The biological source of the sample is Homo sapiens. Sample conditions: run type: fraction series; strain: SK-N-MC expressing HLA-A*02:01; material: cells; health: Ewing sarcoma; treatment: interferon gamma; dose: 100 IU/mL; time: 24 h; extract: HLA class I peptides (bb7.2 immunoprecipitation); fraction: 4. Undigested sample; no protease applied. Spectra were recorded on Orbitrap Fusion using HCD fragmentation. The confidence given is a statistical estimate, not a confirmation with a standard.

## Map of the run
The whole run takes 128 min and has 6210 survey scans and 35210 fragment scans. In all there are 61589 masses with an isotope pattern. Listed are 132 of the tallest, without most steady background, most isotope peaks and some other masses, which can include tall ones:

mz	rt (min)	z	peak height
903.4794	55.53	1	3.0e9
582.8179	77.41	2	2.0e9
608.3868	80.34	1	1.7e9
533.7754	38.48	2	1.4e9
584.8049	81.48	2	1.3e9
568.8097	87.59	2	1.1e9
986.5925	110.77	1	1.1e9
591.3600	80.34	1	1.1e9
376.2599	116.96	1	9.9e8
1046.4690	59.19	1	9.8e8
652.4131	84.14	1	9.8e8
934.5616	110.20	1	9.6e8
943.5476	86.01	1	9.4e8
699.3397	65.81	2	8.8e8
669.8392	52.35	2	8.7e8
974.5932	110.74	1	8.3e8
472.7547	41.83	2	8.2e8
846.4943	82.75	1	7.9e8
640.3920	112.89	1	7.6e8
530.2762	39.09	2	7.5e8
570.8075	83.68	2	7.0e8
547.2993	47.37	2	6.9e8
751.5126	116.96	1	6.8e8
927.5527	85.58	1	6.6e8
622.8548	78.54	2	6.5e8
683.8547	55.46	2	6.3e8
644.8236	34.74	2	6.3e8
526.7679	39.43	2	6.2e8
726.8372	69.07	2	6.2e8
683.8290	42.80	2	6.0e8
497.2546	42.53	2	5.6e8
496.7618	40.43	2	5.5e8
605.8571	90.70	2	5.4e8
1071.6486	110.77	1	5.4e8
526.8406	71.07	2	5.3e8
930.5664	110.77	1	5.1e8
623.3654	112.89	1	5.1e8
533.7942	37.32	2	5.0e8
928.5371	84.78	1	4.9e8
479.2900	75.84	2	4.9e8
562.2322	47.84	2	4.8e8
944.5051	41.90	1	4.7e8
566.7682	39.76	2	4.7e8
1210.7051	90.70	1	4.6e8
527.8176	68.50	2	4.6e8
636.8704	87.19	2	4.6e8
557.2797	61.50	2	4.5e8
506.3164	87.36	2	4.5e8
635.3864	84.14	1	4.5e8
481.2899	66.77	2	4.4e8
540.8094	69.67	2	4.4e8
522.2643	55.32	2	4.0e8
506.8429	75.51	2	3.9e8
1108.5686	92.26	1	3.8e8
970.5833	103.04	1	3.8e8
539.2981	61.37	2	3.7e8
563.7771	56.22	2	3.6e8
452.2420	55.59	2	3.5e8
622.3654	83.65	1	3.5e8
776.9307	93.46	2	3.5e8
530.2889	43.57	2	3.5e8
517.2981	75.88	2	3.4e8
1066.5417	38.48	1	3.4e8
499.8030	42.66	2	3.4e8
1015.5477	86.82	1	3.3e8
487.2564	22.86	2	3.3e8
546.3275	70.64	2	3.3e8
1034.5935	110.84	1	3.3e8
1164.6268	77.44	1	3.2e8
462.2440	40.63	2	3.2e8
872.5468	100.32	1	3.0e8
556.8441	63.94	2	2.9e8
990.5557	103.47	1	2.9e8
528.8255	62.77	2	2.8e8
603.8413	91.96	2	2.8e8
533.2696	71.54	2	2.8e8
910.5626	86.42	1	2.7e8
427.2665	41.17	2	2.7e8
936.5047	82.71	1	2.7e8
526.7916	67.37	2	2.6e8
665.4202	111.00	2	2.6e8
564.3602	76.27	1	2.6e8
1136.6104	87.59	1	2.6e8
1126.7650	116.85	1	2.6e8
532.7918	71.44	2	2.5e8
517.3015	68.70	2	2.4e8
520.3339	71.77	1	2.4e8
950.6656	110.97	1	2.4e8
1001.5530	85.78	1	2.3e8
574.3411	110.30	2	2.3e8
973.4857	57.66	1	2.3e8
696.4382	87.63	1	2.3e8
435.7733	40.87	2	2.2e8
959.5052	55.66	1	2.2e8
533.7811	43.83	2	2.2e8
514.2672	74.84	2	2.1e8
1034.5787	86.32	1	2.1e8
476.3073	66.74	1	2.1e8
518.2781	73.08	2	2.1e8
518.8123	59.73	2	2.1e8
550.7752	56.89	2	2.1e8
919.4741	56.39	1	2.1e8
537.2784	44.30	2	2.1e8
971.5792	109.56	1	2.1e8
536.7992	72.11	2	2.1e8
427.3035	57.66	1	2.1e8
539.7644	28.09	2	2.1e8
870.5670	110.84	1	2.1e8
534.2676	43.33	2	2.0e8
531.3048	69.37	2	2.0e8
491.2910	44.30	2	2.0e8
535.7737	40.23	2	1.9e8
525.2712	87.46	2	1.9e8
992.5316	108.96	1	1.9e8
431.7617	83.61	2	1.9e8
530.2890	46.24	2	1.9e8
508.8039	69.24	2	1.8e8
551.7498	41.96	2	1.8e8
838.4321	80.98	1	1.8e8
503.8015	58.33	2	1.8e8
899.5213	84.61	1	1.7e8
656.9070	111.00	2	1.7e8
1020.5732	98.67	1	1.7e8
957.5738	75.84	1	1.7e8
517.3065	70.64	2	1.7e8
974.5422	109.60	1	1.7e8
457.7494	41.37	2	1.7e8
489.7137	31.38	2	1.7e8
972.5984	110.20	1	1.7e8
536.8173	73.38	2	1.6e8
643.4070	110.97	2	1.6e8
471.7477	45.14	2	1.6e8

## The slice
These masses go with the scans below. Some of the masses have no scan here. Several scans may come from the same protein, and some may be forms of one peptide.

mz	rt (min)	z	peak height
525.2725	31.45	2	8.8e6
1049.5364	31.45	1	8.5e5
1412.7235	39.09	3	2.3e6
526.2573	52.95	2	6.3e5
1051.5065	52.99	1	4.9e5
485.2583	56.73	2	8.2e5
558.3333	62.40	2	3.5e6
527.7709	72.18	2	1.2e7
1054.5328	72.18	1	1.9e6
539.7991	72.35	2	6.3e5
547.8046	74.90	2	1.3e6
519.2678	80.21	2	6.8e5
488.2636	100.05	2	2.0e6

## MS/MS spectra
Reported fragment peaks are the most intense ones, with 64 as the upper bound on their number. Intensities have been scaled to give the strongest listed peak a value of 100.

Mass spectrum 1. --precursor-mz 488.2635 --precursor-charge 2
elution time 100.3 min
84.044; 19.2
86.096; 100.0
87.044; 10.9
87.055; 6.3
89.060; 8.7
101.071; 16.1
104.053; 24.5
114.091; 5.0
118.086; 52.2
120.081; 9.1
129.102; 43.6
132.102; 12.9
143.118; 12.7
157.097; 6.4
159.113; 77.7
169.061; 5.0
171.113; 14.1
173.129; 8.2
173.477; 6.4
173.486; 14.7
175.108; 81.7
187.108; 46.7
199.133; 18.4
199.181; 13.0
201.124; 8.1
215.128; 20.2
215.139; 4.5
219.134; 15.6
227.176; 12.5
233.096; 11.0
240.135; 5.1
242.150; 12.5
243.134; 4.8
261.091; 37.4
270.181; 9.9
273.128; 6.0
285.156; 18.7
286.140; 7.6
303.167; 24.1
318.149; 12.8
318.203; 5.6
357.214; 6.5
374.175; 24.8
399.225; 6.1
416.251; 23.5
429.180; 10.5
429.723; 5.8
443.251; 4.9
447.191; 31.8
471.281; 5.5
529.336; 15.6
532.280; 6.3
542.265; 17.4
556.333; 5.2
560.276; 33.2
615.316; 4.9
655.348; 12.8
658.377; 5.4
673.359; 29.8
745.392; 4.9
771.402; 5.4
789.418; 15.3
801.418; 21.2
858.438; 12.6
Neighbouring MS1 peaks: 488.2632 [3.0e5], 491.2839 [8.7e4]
Peak labels:
118.086 → y1
175.108 → y2
303.167 → y3
416.251 → y4
529.336 → y5
658.377 → y6
789.418 → y7
187.108 → b2
318.149 → b3
447.191 → b4
560.276 → b5
673.359 → b6
801.418 → b7
858.438 → b8
157.097 → y2-H2O
285.156 → y3-H2O
286.140 → y3-NH3
399.225 → y4-NH3
771.402 → y7-H2O
429.180 → b4-H2O
542.265 → b5-H2O
655.348 → b6-H2O
159.113 → a2
532.280 → a5
199.181 → int(LL-CO)
215.139 → int(EL-CO)
227.176 → int(LL)
233.096 → int(ME-CO)
242.150 → int(LQ)
243.134 → int(EL)
261.091 → int(ME)
374.175 → int(MEL)
84.044 → E-H2O immonium
86.096 → L/I immonium
101.071 → Q immonium
104.053 → M immonium
ID: SVMELLQGV, probability 99%
From: Tripartite motif-containing protein 5 (TRIM5, Q9C035)

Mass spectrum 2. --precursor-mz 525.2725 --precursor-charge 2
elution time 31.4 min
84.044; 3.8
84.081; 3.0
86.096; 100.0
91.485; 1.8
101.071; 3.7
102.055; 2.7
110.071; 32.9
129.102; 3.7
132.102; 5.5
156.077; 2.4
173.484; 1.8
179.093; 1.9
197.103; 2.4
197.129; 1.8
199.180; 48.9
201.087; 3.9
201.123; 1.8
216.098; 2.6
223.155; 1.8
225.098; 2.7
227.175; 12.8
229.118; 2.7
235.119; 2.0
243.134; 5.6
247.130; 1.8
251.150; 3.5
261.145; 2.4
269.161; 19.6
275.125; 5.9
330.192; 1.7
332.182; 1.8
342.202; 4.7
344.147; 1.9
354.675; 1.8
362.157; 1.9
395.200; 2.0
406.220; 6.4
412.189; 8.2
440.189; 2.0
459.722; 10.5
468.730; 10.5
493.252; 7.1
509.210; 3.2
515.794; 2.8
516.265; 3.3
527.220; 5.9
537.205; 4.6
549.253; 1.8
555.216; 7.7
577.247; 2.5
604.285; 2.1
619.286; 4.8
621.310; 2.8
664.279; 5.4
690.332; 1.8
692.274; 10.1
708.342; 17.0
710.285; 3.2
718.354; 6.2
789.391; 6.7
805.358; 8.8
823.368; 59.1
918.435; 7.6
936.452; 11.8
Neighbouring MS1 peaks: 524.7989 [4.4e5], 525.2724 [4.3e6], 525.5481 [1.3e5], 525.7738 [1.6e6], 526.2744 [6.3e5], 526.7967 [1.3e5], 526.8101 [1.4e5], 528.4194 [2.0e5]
Peak labels:
132.102 → y1
269.161 → y2
406.220 → y3
493.252 → y4
247.130 → y4++
621.310 → y5
708.342 → y6
354.675 → y6++
823.368 → y7
412.189 → y7++
936.452 → y8
468.730 → y8++
227.175 → b2
342.202 → b3
918.435 → b8
459.722 → b8++
251.150 → y2-H2O
604.285 → y5-NH3
690.332 → y6-H2O
805.358 → y7-H2O
199.180 → a2
516.265 → precursor-H2O++
197.103 → int(SH-CO)
201.123 → int(LD-CO)
216.098 → int(SQ)
225.098 → int(SH)
229.118 → int(LD)
275.125 → int(HH)
344.147 → int(SHH-H2O)
362.157 → int(SHH)
440.189 → int(SQSH)
84.044 → Q-NH3 immonium
86.096 → L/I immonium
101.071 → Q immonium
110.071 → H immonium
ID: LLDSQSHHL, probability 99%
From: Uncharacterized protein C15orf39 (C15orf39, Q6ZRI6)

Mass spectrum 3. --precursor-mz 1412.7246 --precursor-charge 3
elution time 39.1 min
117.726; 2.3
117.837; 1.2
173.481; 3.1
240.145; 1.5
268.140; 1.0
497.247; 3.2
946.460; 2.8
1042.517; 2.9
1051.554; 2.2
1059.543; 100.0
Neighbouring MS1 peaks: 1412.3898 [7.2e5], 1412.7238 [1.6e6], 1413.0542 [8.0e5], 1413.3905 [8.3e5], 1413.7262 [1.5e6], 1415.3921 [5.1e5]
Peak labels: none
ID: no confident match

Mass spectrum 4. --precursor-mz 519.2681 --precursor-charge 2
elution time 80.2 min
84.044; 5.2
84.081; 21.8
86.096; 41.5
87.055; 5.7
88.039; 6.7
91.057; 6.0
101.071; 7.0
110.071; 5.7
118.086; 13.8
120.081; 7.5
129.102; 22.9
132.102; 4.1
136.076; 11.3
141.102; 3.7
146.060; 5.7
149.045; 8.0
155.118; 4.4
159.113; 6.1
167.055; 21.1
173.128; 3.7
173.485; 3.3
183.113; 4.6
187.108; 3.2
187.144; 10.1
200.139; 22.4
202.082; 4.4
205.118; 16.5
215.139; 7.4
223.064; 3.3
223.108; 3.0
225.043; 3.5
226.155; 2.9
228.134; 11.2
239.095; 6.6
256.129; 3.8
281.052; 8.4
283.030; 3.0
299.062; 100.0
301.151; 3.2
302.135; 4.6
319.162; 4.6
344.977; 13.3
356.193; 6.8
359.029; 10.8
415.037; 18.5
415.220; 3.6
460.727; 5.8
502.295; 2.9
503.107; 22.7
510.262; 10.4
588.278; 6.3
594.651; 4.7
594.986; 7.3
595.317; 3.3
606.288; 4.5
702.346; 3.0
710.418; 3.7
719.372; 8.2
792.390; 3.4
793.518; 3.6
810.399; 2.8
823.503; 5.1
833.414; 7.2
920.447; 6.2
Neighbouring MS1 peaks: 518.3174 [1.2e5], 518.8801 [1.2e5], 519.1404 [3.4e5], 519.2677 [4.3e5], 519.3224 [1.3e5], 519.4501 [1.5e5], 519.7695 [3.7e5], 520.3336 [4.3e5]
Peak labels:
118.086 → y1
205.118 → y2
319.162 → y3
810.399 → y7
228.134 → b2
356.193 → b3
606.288 → b5
719.372 → b6
833.414 → b7
920.447 → b8
187.108 → y2-H2O
301.151 → y3-H2O
302.135 → y3-NH3
415.220 → y4-NH3
792.390 → y7-H2O
588.278 → b5-H2O
702.346 → b6-NH3
87.055 → a1
200.139 → a2
510.262 → precursor-H2O++
84.044 → Q-NH3 immonium
86.096 → L/I immonium
101.071 → Q immonium
136.076 → Y immonium
ID: NLQSYLNSV, probability 99%
From: Nucleoporin NUP42 (NUP42, O15504)

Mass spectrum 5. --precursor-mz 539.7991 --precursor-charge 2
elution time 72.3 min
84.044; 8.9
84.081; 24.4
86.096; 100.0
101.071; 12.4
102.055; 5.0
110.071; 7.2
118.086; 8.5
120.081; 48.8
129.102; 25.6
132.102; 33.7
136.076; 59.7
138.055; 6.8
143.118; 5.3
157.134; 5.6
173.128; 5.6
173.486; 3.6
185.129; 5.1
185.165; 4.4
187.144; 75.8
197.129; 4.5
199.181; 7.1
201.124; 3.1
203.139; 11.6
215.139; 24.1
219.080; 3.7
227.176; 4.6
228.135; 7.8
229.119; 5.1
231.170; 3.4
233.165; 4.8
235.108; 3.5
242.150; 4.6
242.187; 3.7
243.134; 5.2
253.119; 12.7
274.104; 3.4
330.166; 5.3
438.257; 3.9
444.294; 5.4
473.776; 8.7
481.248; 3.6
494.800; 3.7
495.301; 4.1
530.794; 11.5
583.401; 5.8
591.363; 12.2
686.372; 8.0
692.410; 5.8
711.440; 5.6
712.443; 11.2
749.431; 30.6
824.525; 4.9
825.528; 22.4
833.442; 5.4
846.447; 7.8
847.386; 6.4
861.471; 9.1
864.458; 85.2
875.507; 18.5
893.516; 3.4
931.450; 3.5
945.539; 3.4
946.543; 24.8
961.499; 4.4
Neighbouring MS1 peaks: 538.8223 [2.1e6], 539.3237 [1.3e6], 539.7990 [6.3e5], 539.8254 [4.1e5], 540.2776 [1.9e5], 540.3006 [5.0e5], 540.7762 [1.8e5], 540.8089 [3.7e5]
Peak labels:
118.086 → y1
444.294 → y4
591.363 → y5
692.410 → y6
749.431 → y7
864.458 → y8
215.139 → b2
330.166 → b3
846.447 → y8-H2O
197.129 → b2-H2O
187.144 → a2
530.794 → precursor-H2O++
201.124 → int(LD-CO)
229.119 → int(LD)
274.104 → int(DGT)
86.096 → L/I immonium
120.081 → F immonium
ID: TLDGTFLRGV, probability 99%
From: Uncharacterized protein C15orf39 (C15orf39, Q6ZRI6)

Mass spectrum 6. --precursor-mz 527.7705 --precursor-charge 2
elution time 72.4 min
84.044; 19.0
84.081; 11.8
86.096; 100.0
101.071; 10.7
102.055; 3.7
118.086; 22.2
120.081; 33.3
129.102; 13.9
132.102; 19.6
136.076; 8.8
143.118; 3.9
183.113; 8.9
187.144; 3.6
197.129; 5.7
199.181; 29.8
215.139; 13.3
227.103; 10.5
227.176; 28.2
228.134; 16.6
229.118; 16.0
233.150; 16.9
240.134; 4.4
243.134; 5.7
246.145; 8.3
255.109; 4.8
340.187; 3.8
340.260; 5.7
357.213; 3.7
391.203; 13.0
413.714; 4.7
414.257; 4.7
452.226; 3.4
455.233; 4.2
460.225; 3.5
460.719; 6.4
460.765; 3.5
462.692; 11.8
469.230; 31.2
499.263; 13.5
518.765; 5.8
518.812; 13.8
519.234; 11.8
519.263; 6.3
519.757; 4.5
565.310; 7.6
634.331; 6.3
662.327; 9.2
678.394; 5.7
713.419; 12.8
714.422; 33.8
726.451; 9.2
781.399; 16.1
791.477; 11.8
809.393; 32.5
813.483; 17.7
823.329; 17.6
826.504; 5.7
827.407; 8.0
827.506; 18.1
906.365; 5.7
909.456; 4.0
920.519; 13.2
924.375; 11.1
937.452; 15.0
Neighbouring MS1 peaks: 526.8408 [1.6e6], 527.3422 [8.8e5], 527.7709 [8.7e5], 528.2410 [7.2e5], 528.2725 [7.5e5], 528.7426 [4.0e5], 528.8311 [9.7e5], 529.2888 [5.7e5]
Peak labels:
118.086 → y1
246.145 → y2
827.407 → y6
228.134 → b3
499.263 → b5
662.327 → b6
809.393 → b7
937.452 → b8
469.230 → b8++
229.118 → y2-NH3
460.225 → b8-H2O++
460.719 → b8-NH3++
634.331 → a6
781.399 → a7
909.456 → a8
518.765 → precursor-H2O++
84.044 → Q-NH3 immonium
86.096 → L/I immonium
101.071 → Q immonium
120.081 → F immonium
136.076 → Y immonium
519.263 → precursor-H2O++ isotope
ID: GGLDRYFQV, probability 85% or DIRNYFQV, probability 5%
The fragments do not clearly separate these candidates.
From: Aspartate--tRNA ligase, mitochondrial (DARS2, Q6PI48)

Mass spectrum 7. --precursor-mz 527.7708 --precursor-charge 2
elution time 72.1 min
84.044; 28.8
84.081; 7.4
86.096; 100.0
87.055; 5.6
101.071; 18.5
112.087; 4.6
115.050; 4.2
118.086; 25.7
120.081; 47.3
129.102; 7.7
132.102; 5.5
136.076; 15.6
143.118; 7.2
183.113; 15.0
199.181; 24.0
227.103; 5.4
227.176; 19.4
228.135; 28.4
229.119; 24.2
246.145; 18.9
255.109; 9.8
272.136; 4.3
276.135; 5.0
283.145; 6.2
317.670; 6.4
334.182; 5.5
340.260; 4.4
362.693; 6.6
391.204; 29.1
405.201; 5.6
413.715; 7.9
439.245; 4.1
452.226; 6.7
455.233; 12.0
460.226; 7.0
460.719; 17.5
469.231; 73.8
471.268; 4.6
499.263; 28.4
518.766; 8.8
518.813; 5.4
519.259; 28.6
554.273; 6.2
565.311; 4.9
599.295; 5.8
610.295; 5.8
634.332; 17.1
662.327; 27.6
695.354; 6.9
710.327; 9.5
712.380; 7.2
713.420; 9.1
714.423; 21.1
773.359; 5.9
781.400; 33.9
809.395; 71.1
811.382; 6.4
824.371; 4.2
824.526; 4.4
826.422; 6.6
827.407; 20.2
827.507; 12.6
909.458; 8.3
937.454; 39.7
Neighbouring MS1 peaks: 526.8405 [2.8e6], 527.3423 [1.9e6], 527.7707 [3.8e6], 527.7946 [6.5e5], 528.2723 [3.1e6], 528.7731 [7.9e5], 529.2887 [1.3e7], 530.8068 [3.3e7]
Same precursor as scan 6 and at about the same time. Shared peaks include that scan's b5, b6, b7, b8, b8++, y1, y2 and y6.
Peak labels:
118.086 → y1
246.145 → y2
712.380 → y5
827.407 → y6
115.050 → b2
228.135 → b3
499.263 → b5
662.327 → b6
809.395 → b7
405.201 → b7++
937.454 → b8
469.231 → b8++
229.119 → y2-NH3
695.354 → y5-NH3
460.226 → b8-H2O++
460.719 → b8-NH3++
87.055 → a2
471.268 → a5
634.332 → a6
781.400 → a7
909.458 → a8
518.766 → precursor-H2O++
519.259 → precursor-NH3++
272.136 → int(DR)
276.135 → int(FQ)
84.044 → Q-NH3 immonium
86.096 → L/I immonium
101.071 → Q immonium
112.087 → R-NH3 immonium
120.081 → F immonium
136.076 → Y immonium
ID: GGLDRYFQV, probability 99%
From: Aspartate--tRNA ligase, mitochondrial (DARS2, Q6PI48)

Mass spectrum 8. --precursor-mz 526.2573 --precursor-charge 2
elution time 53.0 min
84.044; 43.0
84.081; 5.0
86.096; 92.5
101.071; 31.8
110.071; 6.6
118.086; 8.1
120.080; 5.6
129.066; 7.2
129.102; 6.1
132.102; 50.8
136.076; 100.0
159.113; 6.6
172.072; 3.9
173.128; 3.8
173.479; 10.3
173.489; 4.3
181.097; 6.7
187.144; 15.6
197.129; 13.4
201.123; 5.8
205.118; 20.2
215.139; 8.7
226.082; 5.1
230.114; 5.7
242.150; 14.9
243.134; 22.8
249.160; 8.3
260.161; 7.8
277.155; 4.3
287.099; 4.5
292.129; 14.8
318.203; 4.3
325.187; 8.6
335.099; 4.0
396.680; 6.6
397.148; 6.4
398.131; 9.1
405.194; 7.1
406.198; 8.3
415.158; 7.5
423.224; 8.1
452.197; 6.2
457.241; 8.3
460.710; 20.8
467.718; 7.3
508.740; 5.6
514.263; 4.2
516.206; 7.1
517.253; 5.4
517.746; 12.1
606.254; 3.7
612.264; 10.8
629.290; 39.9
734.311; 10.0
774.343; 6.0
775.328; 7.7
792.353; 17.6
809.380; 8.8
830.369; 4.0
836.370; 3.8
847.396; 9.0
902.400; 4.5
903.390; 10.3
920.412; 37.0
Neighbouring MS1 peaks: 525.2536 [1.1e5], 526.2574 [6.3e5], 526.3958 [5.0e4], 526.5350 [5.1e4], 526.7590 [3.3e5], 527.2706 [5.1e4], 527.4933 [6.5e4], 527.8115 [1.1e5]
Peak labels:
132.102 → y1
260.161 → y2
423.224 → y3
215.139 → b2
457.241 → b4
514.263 → b5
629.290 → b6
792.353 → b7
920.412 → b8
242.150 → y2-H2O
243.134 → y2-NH3
406.198 → y3-NH3
197.129 → b2-H2O
325.187 → b3-H2O
612.264 → b6-NH3
774.343 → b7-H2O
775.328 → b7-NH3
902.400 → b8-H2O
903.390 → b8-NH3
187.144 → a2
517.253 → precursor-H2O++
517.746 → precursor-NH3++
172.072 → int(NG)
230.114 → int(TQ)
287.099 → int(NGD)
292.129 → int(YQ)
415.158 → int(QNGD)
84.044 → Q-NH3 immonium
86.096 → L/I immonium
101.071 → Q immonium
136.076 → Y immonium
ID: ITQNGDYQL, probability 99%
From: AP-1 complex subunit mu-1 (AP1M1, Q9BXS5)

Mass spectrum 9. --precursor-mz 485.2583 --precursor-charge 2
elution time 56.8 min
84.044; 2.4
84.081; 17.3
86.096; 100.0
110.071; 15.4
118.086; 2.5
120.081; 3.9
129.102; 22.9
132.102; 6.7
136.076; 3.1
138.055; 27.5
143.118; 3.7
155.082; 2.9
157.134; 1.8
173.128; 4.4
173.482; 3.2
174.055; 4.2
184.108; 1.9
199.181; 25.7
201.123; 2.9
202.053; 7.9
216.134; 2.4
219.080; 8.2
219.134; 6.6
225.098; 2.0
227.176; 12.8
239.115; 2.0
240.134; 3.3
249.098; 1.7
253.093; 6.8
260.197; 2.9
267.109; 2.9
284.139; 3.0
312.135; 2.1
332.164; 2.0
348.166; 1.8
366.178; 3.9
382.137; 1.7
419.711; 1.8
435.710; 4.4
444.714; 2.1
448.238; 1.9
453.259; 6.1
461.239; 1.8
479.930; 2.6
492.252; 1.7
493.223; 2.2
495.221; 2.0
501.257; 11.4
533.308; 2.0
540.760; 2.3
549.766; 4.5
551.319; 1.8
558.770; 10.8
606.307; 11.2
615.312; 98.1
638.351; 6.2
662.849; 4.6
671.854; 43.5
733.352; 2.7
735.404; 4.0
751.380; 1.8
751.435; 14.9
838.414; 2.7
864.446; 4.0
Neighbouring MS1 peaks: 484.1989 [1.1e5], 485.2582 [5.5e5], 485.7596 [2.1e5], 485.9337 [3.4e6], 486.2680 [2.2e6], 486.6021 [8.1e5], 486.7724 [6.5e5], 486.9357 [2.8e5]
Peak labels:
132.102 → y1
219.134 → y2
551.319 → y5
638.351 → y6
751.435 → y7
219.080 → b2
332.164 → b3
751.380 → b7
838.414 → b8
419.711 → b8++
201.123 → y2-H2O
533.308 → y5-H2O
155.082 → b2-CH4SO
453.259 → precursor-CH4SO++
84.081 → K-NH3 immonium
86.096 → L/I immonium
120.081 → F immonium
ID: AM[+15.9949]LSKGFSL, probability 99%
From: [F-actin]-monooxygenase MICAL3 (MICAL3, Q7RTP6)

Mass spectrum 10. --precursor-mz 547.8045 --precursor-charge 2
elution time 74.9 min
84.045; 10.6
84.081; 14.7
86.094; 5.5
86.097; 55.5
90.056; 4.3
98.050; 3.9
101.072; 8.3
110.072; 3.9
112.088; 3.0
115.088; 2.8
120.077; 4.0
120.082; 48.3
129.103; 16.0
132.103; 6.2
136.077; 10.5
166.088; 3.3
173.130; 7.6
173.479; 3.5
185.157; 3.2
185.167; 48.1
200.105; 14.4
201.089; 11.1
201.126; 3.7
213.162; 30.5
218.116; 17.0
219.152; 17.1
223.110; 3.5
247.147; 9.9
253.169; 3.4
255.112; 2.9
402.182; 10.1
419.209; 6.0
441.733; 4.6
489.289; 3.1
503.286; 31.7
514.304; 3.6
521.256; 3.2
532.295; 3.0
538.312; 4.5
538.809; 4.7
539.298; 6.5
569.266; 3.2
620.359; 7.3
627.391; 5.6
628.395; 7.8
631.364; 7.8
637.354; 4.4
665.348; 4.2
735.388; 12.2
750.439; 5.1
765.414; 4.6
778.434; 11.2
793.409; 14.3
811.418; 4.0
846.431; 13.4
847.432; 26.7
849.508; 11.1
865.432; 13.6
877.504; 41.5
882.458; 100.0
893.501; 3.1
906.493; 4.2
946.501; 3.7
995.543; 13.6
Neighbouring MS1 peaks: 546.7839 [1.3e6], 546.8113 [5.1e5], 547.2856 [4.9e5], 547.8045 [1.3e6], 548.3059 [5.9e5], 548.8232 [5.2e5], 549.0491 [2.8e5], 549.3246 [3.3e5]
Peak labels:
90.056 → y1
218.116 → y2
620.359 → y5
735.388 → y6
882.458 → y7
441.733 → y7++
995.543 → y8
213.162 → b2
631.364 → b5
778.434 → b6
877.504 → b7
503.286 → b8++
200.105 → y2-H2O
201.089 → y2-NH3
865.432 → y7-NH3
185.167 → a2
750.439 → a6
849.508 → a7
538.809 → precursor-H2O++
539.298 → precursor-NH3++
219.152 → int(FV-CO)
247.147 → int(FV)
419.209 → int(FDR)
532.295 → int(LFDR)
84.045 → Q-NH3 immonium
86.097 → L/I immonium
101.072 → Q immonium
112.088 → R-NH3 immonium
120.082 → F immonium
ID: VLFDRFVQA, probability 99%
From: [F-actin]-monooxygenase MICAL3 (MICAL3, Q7RTP6)

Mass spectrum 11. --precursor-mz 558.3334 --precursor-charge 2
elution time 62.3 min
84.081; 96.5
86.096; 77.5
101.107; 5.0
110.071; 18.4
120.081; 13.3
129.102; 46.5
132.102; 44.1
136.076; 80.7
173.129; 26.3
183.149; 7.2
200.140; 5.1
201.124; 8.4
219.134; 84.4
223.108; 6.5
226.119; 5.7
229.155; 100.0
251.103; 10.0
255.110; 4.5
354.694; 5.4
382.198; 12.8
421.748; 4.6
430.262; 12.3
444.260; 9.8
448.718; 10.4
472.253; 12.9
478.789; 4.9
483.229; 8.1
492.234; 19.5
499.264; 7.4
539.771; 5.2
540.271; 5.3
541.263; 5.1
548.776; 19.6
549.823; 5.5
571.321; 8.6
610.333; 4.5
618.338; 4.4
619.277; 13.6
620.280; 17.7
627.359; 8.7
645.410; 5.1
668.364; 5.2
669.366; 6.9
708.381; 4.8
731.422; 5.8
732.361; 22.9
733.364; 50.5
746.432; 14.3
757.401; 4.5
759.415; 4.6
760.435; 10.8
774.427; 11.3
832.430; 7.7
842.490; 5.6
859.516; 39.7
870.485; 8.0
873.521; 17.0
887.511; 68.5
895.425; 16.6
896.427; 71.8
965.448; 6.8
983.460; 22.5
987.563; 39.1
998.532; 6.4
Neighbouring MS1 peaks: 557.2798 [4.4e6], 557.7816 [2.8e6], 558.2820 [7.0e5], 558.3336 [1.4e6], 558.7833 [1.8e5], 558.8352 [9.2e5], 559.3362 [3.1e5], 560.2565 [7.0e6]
Peak labels:
132.102 → y1
229.155 → y2
645.410 → y5
760.435 → y6
873.521 → y7
987.563 → y8
627.359 → b5
774.427 → b6
887.511 → b7
444.260 → b7++
226.119 → b2-NH3
610.333 → b5-NH3
757.401 → b6-NH3
870.485 → b7-NH3
101.107 → a1
746.432 → a6
859.516 → a7
549.823 → precursor-NH3++
499.264 → int(NIDR)
84.081 → K-NH3 immonium
86.096 → L/I immonium
120.081 → F immonium
ID: KNIDRFIPI, probability 99%
From: Protein YIF1B (YIF1B, Q5BJH7)
Probably mixed in: KM[+15.9949]DEVLYSI, charge 2, m/z 557.28; its peaks: y2 219.134, y3 382.198, b5 619.277, b6 732.361, b7 895.425

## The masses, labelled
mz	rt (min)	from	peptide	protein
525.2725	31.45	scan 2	LLDSQSHHL	C15orf39
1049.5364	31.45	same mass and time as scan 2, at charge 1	LLDSQSHHL	C15orf39
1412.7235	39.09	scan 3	unknown	-
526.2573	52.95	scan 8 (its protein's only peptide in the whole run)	ITQNGDYQL	AP1M1 (rests on one peptide)
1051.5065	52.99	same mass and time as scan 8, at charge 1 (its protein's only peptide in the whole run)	ITQNGDYQL	AP1M1 (rests on one peptide)
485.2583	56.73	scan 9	AM[+15.9949]LSKGFSL	MICAL3
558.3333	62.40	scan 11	KNIDRFIPI	YIF1B
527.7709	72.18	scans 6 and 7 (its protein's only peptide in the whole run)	GGLDRYFQV	DARS2 (rests on one peptide)
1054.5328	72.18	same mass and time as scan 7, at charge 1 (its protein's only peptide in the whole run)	GGLDRYFQV	DARS2 (rests on one peptide)
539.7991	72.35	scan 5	TLDGTFLRGV	C15orf39
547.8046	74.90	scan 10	VLFDRFVQA	MICAL3
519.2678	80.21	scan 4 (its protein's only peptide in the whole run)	NLQSYLNSV	NUP42 (rests on one peptide)
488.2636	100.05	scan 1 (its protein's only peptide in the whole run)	SVMELLQGV	TRIM5 (rests on one peptide)

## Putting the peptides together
- Scans 2 and 5: 2 peptides of Uncharacterized protein C15orf39 (C15orf39, Q6ZRI6). These scans cover residues 185-194 and 1039-1047 of its 1047 residues.
- Scans 9 and 10: 2 peptides of [F-actin]-monooxygenase MICAL3 (MICAL3, Q7RTP6). These scans cover residues 14-22 and 1991-1999 of its 2002 residues.